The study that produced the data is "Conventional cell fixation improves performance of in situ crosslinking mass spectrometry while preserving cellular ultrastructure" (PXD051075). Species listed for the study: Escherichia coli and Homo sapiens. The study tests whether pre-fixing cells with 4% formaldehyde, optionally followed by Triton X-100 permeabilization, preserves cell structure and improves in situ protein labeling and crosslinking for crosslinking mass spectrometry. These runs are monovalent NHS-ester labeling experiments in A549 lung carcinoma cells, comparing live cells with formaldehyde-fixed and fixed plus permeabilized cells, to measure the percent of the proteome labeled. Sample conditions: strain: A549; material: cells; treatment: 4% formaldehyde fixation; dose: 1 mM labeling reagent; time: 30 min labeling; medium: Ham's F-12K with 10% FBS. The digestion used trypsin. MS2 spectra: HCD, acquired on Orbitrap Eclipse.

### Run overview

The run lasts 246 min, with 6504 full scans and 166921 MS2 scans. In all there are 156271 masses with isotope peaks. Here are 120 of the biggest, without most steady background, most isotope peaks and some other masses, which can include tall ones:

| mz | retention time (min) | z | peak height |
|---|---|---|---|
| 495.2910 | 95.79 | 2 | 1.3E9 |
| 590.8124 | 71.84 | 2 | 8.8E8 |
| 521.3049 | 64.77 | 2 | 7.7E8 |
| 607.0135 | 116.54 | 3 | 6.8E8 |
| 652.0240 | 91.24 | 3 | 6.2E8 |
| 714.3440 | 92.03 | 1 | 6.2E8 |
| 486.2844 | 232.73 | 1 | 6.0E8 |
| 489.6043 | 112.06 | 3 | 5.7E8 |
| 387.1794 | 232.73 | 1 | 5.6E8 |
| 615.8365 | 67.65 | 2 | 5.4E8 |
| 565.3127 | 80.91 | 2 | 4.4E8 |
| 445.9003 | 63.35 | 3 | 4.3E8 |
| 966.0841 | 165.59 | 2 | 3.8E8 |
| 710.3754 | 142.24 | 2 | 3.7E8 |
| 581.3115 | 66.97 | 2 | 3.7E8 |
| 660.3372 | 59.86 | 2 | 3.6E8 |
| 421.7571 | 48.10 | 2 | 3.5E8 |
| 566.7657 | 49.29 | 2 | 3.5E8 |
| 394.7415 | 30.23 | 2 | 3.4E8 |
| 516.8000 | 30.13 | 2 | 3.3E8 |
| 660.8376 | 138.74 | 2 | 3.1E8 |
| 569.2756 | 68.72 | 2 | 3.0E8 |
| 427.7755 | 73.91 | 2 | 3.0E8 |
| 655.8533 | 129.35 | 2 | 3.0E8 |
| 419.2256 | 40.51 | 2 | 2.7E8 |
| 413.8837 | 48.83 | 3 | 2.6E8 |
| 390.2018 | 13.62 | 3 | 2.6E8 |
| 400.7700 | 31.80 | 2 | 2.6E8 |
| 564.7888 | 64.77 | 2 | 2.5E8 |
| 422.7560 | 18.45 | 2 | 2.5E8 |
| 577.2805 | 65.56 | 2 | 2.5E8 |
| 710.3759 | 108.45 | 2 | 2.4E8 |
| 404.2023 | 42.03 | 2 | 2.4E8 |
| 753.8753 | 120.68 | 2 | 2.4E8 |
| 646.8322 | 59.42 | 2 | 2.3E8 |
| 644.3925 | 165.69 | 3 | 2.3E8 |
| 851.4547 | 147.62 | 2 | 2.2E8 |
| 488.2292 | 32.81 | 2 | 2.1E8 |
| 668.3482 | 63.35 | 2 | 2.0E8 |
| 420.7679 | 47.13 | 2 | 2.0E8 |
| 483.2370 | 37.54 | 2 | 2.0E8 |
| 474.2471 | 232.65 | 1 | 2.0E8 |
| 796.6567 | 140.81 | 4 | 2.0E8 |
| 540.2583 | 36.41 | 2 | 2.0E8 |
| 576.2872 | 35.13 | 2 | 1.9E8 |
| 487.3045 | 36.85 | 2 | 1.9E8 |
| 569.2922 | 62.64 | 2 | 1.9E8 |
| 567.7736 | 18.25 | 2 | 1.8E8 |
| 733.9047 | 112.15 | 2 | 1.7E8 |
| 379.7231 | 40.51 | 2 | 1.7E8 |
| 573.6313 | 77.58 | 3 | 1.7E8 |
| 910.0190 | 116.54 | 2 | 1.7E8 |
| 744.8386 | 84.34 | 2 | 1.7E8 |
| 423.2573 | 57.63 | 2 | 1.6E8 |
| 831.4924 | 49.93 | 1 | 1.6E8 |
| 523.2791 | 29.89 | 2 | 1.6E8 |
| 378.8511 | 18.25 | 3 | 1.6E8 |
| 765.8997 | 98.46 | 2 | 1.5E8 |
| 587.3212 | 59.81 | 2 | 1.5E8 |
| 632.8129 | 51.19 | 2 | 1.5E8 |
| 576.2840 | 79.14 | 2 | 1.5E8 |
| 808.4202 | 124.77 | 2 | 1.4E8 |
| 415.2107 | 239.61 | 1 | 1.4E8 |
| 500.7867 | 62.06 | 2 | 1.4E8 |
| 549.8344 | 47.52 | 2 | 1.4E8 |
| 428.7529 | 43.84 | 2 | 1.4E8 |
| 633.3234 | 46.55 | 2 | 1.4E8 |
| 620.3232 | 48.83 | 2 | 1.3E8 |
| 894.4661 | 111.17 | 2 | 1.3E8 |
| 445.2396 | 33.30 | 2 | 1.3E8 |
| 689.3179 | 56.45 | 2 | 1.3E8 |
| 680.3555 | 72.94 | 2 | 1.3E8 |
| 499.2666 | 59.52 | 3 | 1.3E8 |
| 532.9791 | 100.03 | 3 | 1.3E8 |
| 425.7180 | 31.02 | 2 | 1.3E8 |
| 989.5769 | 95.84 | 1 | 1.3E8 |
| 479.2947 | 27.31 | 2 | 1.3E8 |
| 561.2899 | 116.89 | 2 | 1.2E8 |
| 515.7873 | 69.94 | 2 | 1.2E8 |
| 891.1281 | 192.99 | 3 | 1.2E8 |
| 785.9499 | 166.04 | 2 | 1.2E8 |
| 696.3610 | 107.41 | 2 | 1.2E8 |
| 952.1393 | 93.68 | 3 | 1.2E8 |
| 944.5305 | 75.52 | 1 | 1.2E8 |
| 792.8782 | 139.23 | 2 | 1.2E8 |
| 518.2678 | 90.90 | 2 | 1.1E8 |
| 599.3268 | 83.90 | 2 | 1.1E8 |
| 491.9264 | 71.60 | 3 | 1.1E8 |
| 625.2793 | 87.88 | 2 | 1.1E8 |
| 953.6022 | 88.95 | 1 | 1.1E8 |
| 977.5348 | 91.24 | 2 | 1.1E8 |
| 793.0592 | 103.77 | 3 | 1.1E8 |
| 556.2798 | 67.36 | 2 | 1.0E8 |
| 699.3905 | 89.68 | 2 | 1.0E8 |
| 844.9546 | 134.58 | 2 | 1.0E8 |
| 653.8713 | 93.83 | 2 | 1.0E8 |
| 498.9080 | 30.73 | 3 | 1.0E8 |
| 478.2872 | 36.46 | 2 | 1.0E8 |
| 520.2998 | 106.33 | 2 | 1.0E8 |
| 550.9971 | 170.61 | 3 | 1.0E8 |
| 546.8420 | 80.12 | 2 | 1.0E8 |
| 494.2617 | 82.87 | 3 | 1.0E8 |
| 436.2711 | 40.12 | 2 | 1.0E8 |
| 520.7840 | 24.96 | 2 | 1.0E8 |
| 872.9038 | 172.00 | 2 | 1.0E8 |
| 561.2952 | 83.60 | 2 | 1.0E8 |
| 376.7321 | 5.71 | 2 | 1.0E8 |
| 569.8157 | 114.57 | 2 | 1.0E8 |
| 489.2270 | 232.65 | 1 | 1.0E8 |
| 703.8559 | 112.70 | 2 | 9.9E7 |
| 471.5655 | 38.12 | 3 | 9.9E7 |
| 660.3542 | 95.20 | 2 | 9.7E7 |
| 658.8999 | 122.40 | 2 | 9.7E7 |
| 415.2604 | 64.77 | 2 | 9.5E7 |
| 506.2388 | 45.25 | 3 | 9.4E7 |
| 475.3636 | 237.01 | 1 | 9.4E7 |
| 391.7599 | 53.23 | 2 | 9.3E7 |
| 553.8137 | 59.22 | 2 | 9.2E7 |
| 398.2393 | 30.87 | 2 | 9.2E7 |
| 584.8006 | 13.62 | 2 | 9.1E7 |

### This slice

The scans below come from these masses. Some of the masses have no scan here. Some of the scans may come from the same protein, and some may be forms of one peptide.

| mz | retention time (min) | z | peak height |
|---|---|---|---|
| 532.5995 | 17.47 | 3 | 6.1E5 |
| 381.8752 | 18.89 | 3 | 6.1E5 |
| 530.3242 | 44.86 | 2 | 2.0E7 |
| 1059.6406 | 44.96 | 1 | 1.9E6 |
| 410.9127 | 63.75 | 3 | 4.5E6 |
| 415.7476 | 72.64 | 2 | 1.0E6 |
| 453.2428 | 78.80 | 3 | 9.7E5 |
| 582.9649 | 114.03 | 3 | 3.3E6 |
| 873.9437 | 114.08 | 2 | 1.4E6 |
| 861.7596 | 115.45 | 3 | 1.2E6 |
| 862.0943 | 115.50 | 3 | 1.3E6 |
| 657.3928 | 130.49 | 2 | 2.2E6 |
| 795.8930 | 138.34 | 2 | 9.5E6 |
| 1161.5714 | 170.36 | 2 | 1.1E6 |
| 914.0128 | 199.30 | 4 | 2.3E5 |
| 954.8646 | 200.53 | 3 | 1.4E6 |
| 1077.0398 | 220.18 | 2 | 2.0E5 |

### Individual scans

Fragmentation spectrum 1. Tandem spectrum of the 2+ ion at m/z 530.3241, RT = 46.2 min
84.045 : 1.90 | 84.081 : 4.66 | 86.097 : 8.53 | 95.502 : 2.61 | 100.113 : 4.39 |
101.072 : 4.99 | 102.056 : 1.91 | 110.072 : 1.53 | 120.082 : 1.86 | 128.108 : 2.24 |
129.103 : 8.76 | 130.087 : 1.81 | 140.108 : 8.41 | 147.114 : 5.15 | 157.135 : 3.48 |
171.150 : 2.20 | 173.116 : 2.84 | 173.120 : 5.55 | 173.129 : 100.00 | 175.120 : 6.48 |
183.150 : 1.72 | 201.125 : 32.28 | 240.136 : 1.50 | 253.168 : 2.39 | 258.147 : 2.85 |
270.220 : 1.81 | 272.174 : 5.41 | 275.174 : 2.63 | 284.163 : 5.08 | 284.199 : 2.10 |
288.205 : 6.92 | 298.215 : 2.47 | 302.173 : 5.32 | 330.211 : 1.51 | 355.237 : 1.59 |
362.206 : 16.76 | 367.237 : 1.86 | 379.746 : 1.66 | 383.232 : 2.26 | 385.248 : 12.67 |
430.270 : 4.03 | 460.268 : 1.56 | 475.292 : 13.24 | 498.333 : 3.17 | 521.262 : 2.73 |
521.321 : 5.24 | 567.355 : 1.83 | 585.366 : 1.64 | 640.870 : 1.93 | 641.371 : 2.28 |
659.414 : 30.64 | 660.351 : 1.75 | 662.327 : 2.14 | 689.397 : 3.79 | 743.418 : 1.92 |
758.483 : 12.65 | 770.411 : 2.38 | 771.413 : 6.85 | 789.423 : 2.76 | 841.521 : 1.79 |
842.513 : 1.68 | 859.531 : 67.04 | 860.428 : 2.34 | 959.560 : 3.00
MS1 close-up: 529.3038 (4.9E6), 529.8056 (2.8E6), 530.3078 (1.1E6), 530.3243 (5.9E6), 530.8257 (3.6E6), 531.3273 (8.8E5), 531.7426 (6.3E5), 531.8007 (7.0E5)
Putative IDs:
- TVTVK(prop)ISQK - high
From: Aldehyde dehydrogenase 1A1 (ALDH1A1, P00352)
Fragment annotation: 147.11 (y1) | 275.17 (y2) | 362.21 (y3) | 475.29 (y4) | 659.41 (y5) | 330.21 (y5 2+) | 758.48 (y6) | 379.75 (y6 2+) | 859.53 (y7) | 430.27 (y7 2+) | 201.13 (b2) | 302.17 (b3) | 585.37 (b5) | 129.10 (y1-H2O) | 130.09 (y1-NH3) | 258.15 (y2-NH3) | 841.52 (y7-H2O) | 284.16 (b3-H2O) | 383.23 (b4-H2O) | 567.36 (b5-H2O) | 173.13 (a2) | 521.32 (parent-H2O 2+) | 270.22 (int. K(prop)I-CO) | 284.20 (int. VK(prop)) | 298.22 (int. K(prop)I) | 367.24 (int. TVK(prop)-H2O) | 385.25 (int. TVK(prop)) | 498.33 (int. TVK(prop)I) | 84.05 (imm Q-NH3) | 84.08 (imm K-NH3) | 86.10 (imm L/I) | 101.07 (imm Q)

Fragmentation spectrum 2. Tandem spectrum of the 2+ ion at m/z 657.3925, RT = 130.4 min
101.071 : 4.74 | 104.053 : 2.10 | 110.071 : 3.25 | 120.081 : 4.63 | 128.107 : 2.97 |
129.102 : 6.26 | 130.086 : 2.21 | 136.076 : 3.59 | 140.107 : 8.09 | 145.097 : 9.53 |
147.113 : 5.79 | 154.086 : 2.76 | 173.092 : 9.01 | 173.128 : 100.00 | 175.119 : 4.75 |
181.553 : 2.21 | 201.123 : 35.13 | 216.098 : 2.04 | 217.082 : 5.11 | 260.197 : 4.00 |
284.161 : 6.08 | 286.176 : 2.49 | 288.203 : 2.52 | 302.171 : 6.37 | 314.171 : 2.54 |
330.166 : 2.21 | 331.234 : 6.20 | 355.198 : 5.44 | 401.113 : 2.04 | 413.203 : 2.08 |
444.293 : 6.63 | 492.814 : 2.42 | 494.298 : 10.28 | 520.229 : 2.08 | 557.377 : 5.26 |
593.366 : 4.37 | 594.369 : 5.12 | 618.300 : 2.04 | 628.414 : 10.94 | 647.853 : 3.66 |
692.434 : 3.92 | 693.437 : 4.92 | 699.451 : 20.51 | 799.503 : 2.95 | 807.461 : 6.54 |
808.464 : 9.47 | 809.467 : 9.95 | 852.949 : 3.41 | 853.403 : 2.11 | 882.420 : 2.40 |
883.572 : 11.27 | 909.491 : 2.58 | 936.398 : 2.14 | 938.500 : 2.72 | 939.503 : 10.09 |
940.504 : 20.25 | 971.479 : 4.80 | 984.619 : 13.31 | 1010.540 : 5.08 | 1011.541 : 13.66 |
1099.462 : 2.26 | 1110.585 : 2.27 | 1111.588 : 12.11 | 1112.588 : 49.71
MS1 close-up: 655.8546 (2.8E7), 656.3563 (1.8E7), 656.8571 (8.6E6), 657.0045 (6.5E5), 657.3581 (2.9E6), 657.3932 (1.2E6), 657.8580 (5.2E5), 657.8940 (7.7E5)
Putative IDs:
- TDITK(prop)AALGVLR - high
From: NADPH:adrenodoxin oxidoreductase, mitochondrial (FDXR, P22570)
Fragment annotation: 175.12 (y1) | 288.20 (y2) | 444.29 (y4) | 557.38 (y5) | 628.41 (y6) | 699.45 (y7) | 883.57 (y8) | 984.62 (y9) | 492.81 (y9 2+) | 217.08 (b2) | 330.17 (b3) | 413.20 (b4-H2O) | 302.17 (a3)

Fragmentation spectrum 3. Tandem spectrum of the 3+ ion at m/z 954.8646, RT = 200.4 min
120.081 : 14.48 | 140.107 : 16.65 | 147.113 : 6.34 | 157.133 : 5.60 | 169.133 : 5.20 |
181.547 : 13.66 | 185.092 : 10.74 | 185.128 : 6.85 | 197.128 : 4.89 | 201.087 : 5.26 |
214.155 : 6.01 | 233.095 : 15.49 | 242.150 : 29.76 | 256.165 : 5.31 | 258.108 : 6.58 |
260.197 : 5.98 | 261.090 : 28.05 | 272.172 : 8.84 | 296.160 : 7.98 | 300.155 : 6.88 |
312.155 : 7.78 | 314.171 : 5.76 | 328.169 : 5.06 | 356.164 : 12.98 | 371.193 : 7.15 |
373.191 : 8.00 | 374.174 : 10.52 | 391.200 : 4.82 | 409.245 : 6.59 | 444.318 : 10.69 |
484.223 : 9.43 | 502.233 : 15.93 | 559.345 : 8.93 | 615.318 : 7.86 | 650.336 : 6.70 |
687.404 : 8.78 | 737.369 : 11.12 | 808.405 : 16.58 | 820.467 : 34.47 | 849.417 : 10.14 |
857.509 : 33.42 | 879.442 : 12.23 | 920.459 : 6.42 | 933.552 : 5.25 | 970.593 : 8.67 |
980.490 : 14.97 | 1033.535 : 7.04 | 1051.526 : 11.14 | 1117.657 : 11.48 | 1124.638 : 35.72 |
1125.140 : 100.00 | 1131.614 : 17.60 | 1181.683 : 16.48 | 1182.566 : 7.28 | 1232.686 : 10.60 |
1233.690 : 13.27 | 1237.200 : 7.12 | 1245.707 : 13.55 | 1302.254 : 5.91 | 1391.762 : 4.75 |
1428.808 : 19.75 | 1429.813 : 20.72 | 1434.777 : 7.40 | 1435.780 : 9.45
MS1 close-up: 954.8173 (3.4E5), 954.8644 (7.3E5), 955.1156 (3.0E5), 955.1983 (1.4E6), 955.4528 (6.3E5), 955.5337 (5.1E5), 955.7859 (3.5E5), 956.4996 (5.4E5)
Putative IDs:
- EMIQLPGARPILDPVDFLGLQDK(prop)IK - high
From: NADPH:adrenodoxin oxidoreductase, mitochondrial (FDXR, P22570)
Fragment annotation: 147.11 (y1) | 260.20 (y2) | 444.32 (y3) | 559.35 (y4) | 687.40 (y5) | 857.51 (y7) | 970.59 (y8) | 1117.66 (y9) | 1232.69 (y10) | 1428.81 (y12) | 1124.64 (y20 2+) | 261.09 (b2) | 374.17 (b3) | 502.23 (b4) | 615.32 (b5) | 1434.78 (b13) | 356.16 (b3-H2O) | 484.22 (b4-H2O) | 233.10 (a2) | 312.16 (int. DPV) | 373.19 (int. MIQ) | 120.08 (imm F) | 1233.69 (y10 13C) | 1429.81 (y12 13C) | 1435.78 (b13 13C)

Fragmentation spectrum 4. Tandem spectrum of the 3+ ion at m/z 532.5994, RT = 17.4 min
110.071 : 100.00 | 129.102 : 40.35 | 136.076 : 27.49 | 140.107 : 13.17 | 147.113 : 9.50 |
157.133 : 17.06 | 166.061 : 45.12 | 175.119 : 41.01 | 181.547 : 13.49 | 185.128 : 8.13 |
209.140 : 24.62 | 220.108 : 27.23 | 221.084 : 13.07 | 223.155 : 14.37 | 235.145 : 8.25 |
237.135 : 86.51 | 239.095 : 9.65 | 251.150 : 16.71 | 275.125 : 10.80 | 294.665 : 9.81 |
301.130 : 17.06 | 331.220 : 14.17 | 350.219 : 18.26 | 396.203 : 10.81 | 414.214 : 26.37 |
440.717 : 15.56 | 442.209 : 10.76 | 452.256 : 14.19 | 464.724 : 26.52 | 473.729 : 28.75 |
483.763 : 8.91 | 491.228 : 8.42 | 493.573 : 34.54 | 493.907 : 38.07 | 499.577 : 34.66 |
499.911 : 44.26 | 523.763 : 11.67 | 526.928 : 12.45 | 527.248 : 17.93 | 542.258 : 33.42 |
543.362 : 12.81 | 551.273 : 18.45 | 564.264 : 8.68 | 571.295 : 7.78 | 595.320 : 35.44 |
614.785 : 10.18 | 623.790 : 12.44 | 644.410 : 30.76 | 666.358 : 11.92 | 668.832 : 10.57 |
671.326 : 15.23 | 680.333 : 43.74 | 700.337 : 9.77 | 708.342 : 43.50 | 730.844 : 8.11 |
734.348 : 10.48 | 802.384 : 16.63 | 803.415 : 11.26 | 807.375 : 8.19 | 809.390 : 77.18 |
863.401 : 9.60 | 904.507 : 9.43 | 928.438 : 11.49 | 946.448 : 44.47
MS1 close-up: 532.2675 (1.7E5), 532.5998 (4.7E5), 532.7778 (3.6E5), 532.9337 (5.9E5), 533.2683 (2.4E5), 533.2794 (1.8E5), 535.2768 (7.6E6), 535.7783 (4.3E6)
Putative IDs:
- VHIYHHTGNNTFR - very high
From: Protein enabled homolog (ENAH, Q8N8S7)
Fragment annotation: 175.12 (y1) | 708.34 (y6) | 809.39 (y7) | 946.45 (y8) | 473.73 (y8 2+) | 542.26 (y9 2+) | 623.79 (y10 2+) | 680.33 (y11 2+) | 499.58 (y12 3+) | 237.14 (b2) | 350.22 (b3) | 928.44 (y8-H2O) | 464.72 (y8-H2O 2+) | 614.79 (y10-H2O 2+) | 671.33 (y11-H2O 2+) | 209.14 (a2) | 526.93 (parent-NH3 3+) | 223.16 (int. HI-CO) | 251.15 (int. HI) | 275.13 (int. HH) | 301.13 (int. YH) | 414.21 (int. HIY) | 551.27 (int. HIYH) | 110.07 (imm H) | 136.08 (imm Y) | 499.91 (y12 3+ 13C)

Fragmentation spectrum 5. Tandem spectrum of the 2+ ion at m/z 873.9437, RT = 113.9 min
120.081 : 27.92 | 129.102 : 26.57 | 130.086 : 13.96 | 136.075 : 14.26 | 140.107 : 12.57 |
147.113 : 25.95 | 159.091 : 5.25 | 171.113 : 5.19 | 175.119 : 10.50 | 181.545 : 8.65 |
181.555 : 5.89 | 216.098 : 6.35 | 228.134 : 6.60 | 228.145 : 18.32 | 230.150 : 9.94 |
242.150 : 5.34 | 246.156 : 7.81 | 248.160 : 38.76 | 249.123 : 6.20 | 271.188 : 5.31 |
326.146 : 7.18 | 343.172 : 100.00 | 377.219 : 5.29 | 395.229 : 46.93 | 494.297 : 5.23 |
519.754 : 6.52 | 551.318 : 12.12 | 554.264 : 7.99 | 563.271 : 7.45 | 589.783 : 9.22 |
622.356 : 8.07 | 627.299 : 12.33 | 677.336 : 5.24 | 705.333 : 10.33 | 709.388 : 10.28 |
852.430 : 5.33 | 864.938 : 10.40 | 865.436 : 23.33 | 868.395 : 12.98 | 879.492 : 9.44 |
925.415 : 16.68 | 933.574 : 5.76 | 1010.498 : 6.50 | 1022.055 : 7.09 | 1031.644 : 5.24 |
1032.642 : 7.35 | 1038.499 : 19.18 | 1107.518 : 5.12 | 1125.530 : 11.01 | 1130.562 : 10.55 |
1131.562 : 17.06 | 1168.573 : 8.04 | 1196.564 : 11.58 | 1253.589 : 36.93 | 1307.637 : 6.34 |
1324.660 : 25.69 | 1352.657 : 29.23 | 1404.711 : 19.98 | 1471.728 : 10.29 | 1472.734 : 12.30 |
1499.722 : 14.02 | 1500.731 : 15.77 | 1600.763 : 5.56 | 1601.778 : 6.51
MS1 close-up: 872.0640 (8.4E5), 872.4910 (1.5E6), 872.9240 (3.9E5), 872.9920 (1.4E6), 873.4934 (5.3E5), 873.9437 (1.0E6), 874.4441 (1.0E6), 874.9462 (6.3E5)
Putative IDs:
- RAN(deam)NTFYGLSAGVFTK - very high
From: Aldehyde dehydrogenase 1A1 (ALDH1A1, P00352)
Fragment annotation: 147.11 (y1) | 248.16 (y2) | 395.23 (y3) | 494.30 (y4) | 551.32 (y5) | 622.36 (y6) | 709.39 (y7) | 879.49 (y9) | 1404.71 (y13) | 228.15 (b2) | 343.17 (b3) | 705.33 (b6) | 868.40 (b7) | 925.42 (b8) | 1038.50 (b9) | 519.75 (b9 2+) | 1125.53 (b10) | 563.27 (b10 2+) | 1196.56 (b11) | 1253.59 (b12) | 627.30 (b12 2+) | 1352.66 (b13) | 1499.72 (b14) | 1600.76 (b15) | 129.10 (y1-H2O) | 130.09 (y1-NH3) | 230.15 (y2-H2O) | 377.22 (y3-H2O) | 326.15 (b3-NH3) | 1107.52 (b10-H2O) | 554.26 (b10-H2O 2+) | 589.78 (b11-H2O 2+) | 677.34 (a6) | 1010.50 (a9) | 1168.57 (a11) | 1324.66 (a13) | 1471.73 (a14) | 864.94 (parent-H2O 2+) | 865.44 (parent-NH3 2+) | 171.11 (int. GL) | 216.10 (int. NT) | 228.13 (int. AGV) | 249.12 (int. TF) | 120.08 (imm F) | 136.08 (imm Y) | 1472.73 (a14 13C) | 1500.73 (b14 13C) | 1601.78 (b15 13C)

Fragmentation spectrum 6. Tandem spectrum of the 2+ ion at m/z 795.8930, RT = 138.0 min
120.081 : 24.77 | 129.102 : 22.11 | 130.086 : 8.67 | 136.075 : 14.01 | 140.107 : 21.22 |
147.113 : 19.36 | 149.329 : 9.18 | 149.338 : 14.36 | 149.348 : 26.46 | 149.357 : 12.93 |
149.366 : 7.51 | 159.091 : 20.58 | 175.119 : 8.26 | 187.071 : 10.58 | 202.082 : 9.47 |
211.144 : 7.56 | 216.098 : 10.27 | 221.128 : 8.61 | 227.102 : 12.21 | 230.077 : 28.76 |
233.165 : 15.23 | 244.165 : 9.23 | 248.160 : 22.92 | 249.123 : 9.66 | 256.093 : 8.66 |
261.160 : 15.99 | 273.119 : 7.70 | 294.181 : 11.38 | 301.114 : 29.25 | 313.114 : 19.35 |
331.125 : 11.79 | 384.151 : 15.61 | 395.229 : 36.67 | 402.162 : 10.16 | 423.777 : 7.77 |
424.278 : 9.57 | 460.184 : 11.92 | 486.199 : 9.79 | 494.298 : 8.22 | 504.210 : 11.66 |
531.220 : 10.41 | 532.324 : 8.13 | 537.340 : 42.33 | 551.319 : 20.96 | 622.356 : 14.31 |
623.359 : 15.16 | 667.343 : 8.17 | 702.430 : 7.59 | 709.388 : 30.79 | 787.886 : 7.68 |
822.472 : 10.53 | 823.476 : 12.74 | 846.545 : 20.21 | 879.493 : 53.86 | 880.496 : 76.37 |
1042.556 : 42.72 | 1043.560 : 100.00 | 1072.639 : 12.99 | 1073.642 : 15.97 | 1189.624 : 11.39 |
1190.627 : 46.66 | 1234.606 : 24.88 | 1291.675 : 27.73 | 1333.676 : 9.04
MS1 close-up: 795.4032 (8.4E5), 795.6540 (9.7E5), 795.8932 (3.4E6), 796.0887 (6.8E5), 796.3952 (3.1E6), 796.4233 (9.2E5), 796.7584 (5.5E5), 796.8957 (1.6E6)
Compared with scan 5, this peptide measures about 156.10 Da lighter. Shared peaks include scan 5's y1, y2, y3, y4, y5, y6, y7 and y9. Moved by the same mass: that scan's b3 to 187.07 (b2 here).
Putative IDs:
- AN(deam)NTFYGLSAGVFTK - high
From: Aldehyde dehydrogenase 1A1 (ALDH1A1, P00352)
Fragment annotation: 147.11 (y1) | 248.16 (y2) | 395.23 (y3) | 494.30 (y4) | 551.32 (y5) | 622.36 (y6) | 709.39 (y7) | 822.47 (y8) | 879.49 (y9) | 1042.56 (y10) | 1189.62 (y11) | 187.07 (b2) | 301.11 (b3) | 402.16 (b4) | 129.10 (y1-H2O) | 130.09 (y1-NH3) | 384.15 (b4-H2O) | 531.22 (b5-H2O) | 273.12 (a3) | 216.10 (int. SAG) | 313.11 (int. N(deam)NT-H2O) | 331.13 (int. N(deam)NT) | 120.08 (imm F) | 136.08 (imm Y)

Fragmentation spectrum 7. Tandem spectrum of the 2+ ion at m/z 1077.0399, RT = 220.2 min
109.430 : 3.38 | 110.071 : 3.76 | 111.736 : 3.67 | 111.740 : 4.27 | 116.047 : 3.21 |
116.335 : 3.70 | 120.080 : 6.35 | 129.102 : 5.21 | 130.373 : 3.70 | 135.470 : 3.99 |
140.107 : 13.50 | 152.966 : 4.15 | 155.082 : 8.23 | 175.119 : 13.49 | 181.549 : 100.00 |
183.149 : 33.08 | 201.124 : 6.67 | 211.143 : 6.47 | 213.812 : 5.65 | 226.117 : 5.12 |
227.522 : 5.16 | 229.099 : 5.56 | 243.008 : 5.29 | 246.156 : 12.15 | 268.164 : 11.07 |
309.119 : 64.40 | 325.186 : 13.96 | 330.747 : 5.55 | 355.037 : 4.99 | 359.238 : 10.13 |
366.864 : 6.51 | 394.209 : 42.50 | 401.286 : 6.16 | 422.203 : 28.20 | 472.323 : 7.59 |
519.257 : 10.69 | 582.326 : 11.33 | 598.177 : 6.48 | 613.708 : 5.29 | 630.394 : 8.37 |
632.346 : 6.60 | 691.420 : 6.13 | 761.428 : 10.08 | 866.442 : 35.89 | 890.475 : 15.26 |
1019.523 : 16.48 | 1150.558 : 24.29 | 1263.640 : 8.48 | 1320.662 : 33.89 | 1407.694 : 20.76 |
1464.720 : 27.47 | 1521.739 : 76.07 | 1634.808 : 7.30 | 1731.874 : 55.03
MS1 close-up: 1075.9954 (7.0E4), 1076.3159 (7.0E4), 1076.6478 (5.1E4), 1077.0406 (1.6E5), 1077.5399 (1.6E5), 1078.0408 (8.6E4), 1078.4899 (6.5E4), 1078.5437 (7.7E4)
Putative IDs:
- GN(-nh3)GPLPLGGSGLMEEMSALLAR - moderate
From: Protein enabled homolog (ENAH, Q8N8S7), if the peptide is right
Fragment annotation: 175.12 (y1) | 246.16 (y2) | 359.24 (y3) | 472.32 (y4) | 630.39 (y6) | 761.43 (y7) | 890.48 (y8) | 1019.52 (y9) | 1150.56 (y10) | 1263.64 (y11) | 1320.66 (y12) | 1407.69 (y13) | 1464.72 (y14) | 1521.74 (y15) | 1634.81 (y16) | 1731.87 (y17) | 866.44 (y17 2+) | 309.12 (b4) | 422.20 (b5) | 519.26 (b6) | 394.21 (a5) | 155.08 (int. GP) | 183.15 (int. PL-CO) | 211.14 (int. PL) | 268.16 (int. GPL) | 325.19 (int. PLGG)

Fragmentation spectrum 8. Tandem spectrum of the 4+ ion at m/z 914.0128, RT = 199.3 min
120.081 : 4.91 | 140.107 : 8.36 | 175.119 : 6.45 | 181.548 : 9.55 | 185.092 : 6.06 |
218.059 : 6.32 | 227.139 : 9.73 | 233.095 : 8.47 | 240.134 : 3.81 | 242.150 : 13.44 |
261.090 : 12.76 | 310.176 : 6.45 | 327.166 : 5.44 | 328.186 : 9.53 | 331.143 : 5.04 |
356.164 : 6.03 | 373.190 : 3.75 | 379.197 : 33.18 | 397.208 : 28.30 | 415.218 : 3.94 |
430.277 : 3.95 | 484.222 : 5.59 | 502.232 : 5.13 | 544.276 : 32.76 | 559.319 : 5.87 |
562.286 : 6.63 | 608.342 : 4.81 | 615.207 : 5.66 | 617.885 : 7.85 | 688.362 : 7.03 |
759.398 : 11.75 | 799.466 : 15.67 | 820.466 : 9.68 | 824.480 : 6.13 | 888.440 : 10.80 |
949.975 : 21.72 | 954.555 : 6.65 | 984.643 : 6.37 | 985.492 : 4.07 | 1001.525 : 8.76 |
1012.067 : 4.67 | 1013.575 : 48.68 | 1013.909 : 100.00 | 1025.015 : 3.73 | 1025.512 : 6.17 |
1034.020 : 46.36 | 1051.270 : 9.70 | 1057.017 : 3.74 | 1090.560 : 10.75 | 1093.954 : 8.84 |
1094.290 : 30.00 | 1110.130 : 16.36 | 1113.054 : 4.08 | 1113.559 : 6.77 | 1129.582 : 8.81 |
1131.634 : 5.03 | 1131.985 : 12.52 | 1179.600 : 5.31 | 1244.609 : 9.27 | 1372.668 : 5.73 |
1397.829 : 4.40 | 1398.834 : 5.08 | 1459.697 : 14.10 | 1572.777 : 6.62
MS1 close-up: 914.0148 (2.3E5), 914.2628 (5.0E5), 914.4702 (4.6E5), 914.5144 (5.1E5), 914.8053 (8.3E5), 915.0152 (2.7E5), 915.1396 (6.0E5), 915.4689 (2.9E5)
Putative IDs:
- EMIQLPGARPILDPVDFLGLQDK(prop)IK(prop)EVPRPR - very low
From: NADPH:adrenodoxin oxidoreductase, mitochondrial (FDXR, P22570), if the peptide is right
Fragment annotation: 175.12 (y1) | 617.89 (y9 2+) | 824.48 (y13 2+) | 954.56 (y15 2+) | 1012.07 (y16 2+) | 1110.13 (y18 2+) | 1013.58 (y26 3+) | 1051.27 (y27 3+) | 1093.95 (y28 3+) | 261.09 (b2) | 502.23 (b4) | 356.16 (b3-H2O) | 484.22 (b4-H2O) | 233.10 (a2) | 373.19 (int. MIQ) | 120.08 (imm F) | 1013.91 (y26 3+ 13C) | 1094.29 (y28 3+ 13C)

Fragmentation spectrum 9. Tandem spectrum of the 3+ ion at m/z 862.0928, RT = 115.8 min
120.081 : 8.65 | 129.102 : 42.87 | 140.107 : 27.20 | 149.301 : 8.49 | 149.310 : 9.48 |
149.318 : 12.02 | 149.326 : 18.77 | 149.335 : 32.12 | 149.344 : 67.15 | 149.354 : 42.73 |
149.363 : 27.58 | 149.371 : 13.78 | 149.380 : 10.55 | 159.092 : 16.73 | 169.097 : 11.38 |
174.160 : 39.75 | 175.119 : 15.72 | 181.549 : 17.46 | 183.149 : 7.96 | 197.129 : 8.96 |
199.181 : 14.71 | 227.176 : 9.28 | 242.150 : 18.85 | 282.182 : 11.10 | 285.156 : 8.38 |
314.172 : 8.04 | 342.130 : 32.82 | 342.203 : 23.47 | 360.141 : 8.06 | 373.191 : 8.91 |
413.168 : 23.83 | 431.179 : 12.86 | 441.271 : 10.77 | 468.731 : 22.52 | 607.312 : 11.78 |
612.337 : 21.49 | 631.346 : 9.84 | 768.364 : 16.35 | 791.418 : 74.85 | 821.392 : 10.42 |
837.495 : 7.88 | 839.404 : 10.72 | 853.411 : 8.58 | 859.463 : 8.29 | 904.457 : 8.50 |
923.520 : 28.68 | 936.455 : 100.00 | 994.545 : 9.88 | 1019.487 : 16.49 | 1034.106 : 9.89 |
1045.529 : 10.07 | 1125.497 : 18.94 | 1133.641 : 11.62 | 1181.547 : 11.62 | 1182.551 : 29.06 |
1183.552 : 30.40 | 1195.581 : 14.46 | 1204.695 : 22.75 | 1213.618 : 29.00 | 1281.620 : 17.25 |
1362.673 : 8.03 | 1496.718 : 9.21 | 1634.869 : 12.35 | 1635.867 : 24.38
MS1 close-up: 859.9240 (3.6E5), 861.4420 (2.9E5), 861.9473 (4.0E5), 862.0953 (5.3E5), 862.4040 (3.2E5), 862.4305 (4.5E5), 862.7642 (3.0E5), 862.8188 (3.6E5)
Putative IDs:
- AAVMVYDDANKK(prop)WVPAGGSTGFSR via the M+1 peak - very low
- AAVMVYDDANK(prop)KWVPAGGSTGFSR via the M+1 peak - very low
From: Protein enabled homolog (ENAH, Q8N8S7), if the peptide is right
Fragment annotation, assuming the first: 175.12 (y1) | 768.36 (y8) | 839.40 (y9) | 936.46 (y10) | 468.73 (y10 2+) | 242.15 (b3) | 373.19 (b4) | 1362.67 (b12) | 821.39 (y9-H2O) | 120.08 (imm F) | 159.09 (imm W)

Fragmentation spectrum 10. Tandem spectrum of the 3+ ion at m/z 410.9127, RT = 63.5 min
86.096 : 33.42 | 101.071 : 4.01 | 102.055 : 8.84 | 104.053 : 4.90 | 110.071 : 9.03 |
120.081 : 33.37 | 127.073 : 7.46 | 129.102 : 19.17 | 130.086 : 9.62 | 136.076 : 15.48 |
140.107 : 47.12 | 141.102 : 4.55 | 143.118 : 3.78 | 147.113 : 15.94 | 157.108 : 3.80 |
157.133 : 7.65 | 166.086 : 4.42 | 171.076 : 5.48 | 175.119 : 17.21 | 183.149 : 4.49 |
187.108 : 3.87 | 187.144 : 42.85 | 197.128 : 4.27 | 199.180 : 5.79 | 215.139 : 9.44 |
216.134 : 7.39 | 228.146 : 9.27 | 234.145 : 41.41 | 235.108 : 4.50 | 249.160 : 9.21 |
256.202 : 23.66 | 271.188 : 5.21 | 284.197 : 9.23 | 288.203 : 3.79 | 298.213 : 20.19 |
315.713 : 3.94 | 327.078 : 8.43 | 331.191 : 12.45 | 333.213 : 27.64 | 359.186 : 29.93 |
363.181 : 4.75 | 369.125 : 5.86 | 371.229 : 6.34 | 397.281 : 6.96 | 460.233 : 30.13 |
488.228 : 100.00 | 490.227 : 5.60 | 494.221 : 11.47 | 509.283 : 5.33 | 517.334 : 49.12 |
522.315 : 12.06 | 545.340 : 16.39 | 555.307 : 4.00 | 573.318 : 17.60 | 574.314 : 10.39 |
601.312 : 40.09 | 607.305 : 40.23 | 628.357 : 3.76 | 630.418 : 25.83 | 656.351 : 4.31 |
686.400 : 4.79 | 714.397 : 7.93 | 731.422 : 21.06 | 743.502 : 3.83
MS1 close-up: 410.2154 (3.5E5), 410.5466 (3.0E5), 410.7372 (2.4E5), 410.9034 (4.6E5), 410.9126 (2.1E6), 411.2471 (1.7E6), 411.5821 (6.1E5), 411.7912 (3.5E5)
Putative IDs:
- EMARILKELK - high
From: Sodium/calcium exchanger 1 (SLC8A1, P32418)
Fragment annotation: 147.11 (y1) | 517.33 (y4) | 630.42 (y5) | 315.71 (y5 2+) | 743.50 (y6) | 488.23 (b4) | 601.31 (b5) | 714.40 (b6) | 129.10 (y1-H2O) | 130.09 (y1-NH3) | 371.23 (y3-H2O) | 102.06 (a1) | 460.23 (a4) | 573.32 (a5) | 686.40 (a6) | 359.19 (int. MAR) | 86.10 (imm L/I) | 104.05 (imm M)

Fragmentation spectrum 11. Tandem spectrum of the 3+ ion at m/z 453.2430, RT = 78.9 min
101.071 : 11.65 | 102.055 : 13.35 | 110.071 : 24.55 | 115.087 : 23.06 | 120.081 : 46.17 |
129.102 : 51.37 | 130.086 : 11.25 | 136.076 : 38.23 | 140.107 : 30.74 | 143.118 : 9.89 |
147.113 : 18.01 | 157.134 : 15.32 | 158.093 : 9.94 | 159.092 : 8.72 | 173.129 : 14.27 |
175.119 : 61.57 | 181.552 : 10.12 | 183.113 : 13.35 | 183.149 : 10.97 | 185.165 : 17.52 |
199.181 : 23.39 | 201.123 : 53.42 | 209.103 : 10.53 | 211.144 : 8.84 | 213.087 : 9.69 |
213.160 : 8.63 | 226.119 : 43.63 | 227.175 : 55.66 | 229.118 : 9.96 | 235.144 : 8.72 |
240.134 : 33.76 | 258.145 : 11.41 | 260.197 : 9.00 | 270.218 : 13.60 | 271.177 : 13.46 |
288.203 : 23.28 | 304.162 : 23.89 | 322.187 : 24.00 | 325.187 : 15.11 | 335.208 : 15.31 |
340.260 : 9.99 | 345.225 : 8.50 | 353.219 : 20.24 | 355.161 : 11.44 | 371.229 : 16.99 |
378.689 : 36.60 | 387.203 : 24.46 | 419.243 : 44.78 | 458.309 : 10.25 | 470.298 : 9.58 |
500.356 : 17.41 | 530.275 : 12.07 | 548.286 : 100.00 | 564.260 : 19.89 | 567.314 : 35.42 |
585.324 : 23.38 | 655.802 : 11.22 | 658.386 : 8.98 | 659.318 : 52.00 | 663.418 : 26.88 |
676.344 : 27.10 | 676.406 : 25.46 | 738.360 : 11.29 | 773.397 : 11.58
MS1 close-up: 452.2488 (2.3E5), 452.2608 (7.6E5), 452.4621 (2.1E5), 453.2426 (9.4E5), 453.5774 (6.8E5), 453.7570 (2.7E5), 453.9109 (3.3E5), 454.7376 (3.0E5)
Putative IDs:
- EKLVDPQEMLR - very high
From: NADPH:adrenodoxin oxidoreductase, mitochondrial (FDXR, P22570)
Fragment annotation: 175.12 (y1) | 288.20 (y2) | 419.24 (y3) | 548.29 (y4) | 676.34 (y5) | 773.40 (y6) | 387.20 (y6 2+) | 258.15 (b2) | 371.23 (b3) | 470.30 (b4) | 585.32 (b5) | 158.09 (y1-NH3) | 271.18 (y2-NH3) | 530.28 (y4-H2O) | 659.32 (y5-NH3) | 378.69 (y6-NH3 2+) | 240.13 (b2-H2O) | 353.22 (b3-H2O) | 567.31 (b5-H2O) | 102.06 (a1) | 185.17 (int. LV-CO) | 213.09 (int. DP) | 213.16 (int. LV) | 226.12 (int. PQ) | 355.16 (int. PQE) | 101.07 (imm Q)

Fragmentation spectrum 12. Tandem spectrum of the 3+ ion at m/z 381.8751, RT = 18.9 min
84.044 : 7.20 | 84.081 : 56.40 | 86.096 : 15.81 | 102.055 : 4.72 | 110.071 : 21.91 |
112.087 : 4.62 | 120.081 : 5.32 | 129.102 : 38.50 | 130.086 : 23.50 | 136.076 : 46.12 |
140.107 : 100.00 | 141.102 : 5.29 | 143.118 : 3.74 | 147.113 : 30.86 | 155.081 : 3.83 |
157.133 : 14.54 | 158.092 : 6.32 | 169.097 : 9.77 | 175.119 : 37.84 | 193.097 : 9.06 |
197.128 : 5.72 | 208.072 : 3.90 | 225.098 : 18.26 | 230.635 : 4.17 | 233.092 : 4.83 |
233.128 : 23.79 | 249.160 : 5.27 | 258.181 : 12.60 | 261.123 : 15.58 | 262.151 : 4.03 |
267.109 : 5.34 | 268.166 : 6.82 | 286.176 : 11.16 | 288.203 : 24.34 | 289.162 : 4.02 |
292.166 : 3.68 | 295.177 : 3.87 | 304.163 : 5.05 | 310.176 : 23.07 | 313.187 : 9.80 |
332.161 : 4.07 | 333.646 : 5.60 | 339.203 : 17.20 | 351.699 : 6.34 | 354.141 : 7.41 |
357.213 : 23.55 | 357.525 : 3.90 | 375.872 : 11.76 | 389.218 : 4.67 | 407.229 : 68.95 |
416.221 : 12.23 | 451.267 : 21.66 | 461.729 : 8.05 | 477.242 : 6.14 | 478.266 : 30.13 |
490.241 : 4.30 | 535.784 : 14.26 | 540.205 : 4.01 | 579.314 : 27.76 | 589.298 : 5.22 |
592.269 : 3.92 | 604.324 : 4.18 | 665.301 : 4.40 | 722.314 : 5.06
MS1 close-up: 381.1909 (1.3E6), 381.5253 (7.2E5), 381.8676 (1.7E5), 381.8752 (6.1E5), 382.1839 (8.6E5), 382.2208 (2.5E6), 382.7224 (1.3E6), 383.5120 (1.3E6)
Putative IDs:
- QK(prop)ELERER - low
From: Protein enabled homolog (ENAH, Q8N8S7), if the peptide is right
Fragment annotation: 175.12 (y1) | 304.16 (y2) | 230.64 (y3 2+) | 351.70 (y5 2+) | 416.22 (y6 2+) | 313.19 (b2) | 158.09 (y1-NH3) | 295.18 (b2-H2O) | 375.87 (parent-H2O 3+) | 84.04 (imm E-H2O) | 86.10 (imm L/I) | 102.06 (imm E) | 112.09 (imm R-NH3)

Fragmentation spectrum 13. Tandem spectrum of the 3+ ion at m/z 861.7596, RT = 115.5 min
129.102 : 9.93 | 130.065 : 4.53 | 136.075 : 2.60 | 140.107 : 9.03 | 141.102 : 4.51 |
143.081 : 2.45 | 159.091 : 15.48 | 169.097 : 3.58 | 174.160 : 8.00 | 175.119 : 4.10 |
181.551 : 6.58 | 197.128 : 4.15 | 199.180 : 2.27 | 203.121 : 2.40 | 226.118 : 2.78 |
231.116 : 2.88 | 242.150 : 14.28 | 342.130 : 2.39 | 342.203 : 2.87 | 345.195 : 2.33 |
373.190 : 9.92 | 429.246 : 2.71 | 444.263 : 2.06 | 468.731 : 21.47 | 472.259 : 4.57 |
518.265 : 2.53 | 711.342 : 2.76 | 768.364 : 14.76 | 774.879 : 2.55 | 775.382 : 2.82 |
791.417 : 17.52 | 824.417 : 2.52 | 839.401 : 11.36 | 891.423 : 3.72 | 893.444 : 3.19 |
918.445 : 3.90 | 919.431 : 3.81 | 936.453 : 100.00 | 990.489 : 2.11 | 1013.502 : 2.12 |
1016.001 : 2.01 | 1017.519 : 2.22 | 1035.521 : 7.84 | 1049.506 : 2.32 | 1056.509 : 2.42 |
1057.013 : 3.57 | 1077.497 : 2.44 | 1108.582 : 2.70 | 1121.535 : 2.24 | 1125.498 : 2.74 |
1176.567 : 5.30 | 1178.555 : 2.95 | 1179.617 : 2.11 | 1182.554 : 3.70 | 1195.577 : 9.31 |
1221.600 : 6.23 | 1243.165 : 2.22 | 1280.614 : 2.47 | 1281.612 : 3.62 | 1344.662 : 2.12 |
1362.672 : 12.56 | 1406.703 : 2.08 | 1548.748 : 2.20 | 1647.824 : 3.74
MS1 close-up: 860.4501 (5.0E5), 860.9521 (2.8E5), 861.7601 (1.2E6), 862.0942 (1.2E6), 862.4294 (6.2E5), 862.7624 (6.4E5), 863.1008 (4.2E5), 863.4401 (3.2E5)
Putative IDs:
- AAVMVYDDANKK(prop)WVPAGGSTGFSR - high
From: Protein enabled homolog (ENAH, Q8N8S7)
Fragment annotation: 175.12 (y1) | 711.34 (y7) | 768.36 (y8) | 839.40 (y9) | 936.45 (y10) | 468.73 (y10 2+) | 1035.52 (y11) | 518.27 (y11 2+) | 1221.60 (y12) | 1056.51 (y19 2+) | 143.08 (b2) | 242.15 (b3) | 373.19 (b4) | 472.26 (b5) | 1178.56 (b11) | 1362.67 (b12) | 1548.75 (b13) | 774.88 (b13 2+) | 1647.82 (b14) | 824.42 (b14 2+) | 918.45 (y10-H2O) | 919.43 (y10-NH3) | 1017.52 (y11-H2O) | 1344.66 (b12-H2O) | 345.20 (a4) | 444.26 (a5) | 141.10 (int. PA-CO) | 169.10 (int. PA) | 197.13 (int. VP) | 203.12 (int. VM-CO) | 226.12 (int. PAG) | 231.12 (int. VM) | 136.08 (imm Y) | 159.09 (imm W) | 775.38 (b13 2+ 13C) | 1057.01 (y19 2+ 13C)

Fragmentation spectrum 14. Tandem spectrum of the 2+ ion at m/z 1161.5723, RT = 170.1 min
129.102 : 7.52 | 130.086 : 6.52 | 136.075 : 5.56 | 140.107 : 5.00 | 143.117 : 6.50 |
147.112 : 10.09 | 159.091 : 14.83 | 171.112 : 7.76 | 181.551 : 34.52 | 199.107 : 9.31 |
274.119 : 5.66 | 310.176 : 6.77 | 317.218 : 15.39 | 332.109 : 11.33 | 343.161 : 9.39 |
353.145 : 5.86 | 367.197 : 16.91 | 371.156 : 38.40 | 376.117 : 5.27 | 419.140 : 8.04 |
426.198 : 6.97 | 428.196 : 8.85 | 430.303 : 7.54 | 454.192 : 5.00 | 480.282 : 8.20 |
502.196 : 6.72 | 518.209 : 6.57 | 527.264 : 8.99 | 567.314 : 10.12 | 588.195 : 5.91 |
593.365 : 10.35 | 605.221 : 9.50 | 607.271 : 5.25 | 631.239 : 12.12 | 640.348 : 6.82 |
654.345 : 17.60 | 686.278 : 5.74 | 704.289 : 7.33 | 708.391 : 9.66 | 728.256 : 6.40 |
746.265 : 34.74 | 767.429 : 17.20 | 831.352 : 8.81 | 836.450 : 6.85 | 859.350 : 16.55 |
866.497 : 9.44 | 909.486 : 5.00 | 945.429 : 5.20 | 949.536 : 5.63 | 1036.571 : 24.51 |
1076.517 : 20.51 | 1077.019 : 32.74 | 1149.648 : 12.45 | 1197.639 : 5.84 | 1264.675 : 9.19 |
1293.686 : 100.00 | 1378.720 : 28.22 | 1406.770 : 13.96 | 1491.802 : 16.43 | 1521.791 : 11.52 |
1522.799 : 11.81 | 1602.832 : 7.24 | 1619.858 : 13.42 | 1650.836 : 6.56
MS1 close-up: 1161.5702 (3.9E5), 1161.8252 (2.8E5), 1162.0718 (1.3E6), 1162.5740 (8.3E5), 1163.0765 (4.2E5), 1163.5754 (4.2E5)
Putative IDs:
- AVPTGDMEDLPC(cam)GLVLSSIGYK - very high
From: NADPH:adrenodoxin oxidoreductase, mitochondrial (FDXR, P22570)
Fragment annotation: 147.11 (y1) | 310.18 (y2) | 367.20 (y3) | 480.28 (y4) | 567.31 (y5) | 654.35 (y6) | 767.43 (y7) | 866.50 (y8) | 1293.69 (y12) | 1406.77 (y13) | 1521.79 (y14) | 1650.84 (y15) | 1076.52 (y20 2+) | 171.11 (b2) | 129.10 (y1-H2O) | 130.09 (y1-NH3) | 143.12 (a2) | 371.16 (int. PTGD) | 376.12 (int. DME) | 428.20 (int. LPC(cam)G) | 502.20 (int. PTGDM) | 527.26 (int. PC(cam)GLV) | 631.24 (int. PTGDME) | 640.35 (int. PC(cam)GLVL) | 136.08 (imm Y) | 1077.02 (y20 2+ 13C) | 1522.80 (y14 13C)

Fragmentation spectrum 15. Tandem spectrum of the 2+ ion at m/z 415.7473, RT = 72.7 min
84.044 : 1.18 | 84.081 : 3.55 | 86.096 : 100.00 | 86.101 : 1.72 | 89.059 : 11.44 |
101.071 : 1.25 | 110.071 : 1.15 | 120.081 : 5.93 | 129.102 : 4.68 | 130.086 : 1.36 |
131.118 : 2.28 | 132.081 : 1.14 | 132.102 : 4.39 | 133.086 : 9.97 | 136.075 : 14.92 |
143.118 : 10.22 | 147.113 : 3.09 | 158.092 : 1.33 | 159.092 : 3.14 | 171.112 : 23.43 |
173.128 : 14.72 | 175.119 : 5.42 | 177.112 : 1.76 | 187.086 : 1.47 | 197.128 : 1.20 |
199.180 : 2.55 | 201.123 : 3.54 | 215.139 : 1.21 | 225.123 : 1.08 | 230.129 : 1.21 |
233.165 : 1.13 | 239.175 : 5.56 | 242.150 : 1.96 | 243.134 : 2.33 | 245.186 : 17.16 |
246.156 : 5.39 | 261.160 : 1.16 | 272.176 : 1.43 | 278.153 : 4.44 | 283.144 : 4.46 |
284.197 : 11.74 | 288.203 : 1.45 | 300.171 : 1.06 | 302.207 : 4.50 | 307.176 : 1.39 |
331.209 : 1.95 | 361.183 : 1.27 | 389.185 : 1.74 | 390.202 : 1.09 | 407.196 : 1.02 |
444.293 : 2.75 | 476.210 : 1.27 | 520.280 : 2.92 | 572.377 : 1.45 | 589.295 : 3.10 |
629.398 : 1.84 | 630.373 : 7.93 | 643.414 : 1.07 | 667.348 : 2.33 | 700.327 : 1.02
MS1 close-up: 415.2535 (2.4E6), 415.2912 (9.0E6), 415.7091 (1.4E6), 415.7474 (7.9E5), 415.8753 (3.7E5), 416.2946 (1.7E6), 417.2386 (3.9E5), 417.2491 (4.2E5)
Putative IDs:
- TVWLVGR - high
From: NADPH:adrenodoxin oxidoreductase, mitochondrial (FDXR, P22570)
Fragment annotation: 175.12 (y1) | 331.21 (y3) | 444.29 (y4) | 630.37 (y5) | 201.12 (b2) | 158.09 (y1-NH3) | 307.18 (y5-NH3 2+) | 173.13 (a2) | 272.18 (int. WL-CO) | 300.17 (int. WL) | 86.10 (imm L/I) | 159.09 (imm W)

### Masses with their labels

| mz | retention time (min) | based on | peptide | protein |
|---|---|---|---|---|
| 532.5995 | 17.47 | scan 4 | VHIYHHTGNNTFR | ENAH |
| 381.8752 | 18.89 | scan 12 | QK(prop)ELERER (only a guess) | ENAH, if the peptide is right |
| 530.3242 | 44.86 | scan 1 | TVTVK(prop)ISQK | ALDH1A1 |
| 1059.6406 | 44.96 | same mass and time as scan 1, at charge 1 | TVTVK(prop)ISQK | ALDH1A1 |
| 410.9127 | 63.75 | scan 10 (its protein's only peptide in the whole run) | EMARILKELK | SLC8A1 (rests on one peptide) |
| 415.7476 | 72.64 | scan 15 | TVWLVGR | FDXR |
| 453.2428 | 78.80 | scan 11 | EKLVDPQEMLR | FDXR |
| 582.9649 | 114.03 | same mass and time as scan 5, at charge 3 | RAN(deam)NTFYGLSAGVFTK | ALDH1A1 |
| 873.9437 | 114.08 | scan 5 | RAN(deam)NTFYGLSAGVFTK | ALDH1A1 |
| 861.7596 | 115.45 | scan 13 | AAVMVYDDANKK(prop)WVPAGGSTGFSR | ENAH |
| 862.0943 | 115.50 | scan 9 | AAVMVYDDANKK(prop)WVPAGGSTGFSR via the M+1 peak (only a guess) | ENAH, if the peptide is right |
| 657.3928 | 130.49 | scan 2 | TDITK(prop)AALGVLR | FDXR |
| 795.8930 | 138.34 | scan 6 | AN(deam)NTFYGLSAGVFTK | ALDH1A1 |
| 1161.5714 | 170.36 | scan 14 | AVPTGDMEDLPC(cam)GLVLSSIGYK | FDXR |
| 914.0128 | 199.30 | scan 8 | EMIQLPGARPILDPVDFLGLQDK(prop)IK(prop)EVPRPR (only a guess) | FDXR, if the peptide is right |
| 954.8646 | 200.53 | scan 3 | EMIQLPGARPILDPVDFLGLQDK(prop)IK | FDXR |
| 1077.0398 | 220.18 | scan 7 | GN(-nh3)GPLPLGGSGLMEEMSALLAR (uncertain) | ENAH, if the peptide is right |

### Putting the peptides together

- Scans 1, 5 and 6: 3 peptides of Aldehyde dehydrogenase 1A1 (ALDH1A1, P00352). These scans cover residues 420-435 and 491-499 of its 501 residues.
- Scans 2, 3, 11, 14 and 15: 5 peptides of NADPH:adrenodoxin oxidoreductase, mitochondrial (FDXR, P22570). These scans cover residues 205-216, 222-228, 243-267, 342-363 and 477-487 of its 491 residues. Scan 8 may belong here too.
- Scans 4 and 13: 2 peptides of Protein enabled homolog (ENAH, Q8N8S7). These scans cover residues 11-47 of its 591 residues. Scans 7, 9 and 12 may belong here too.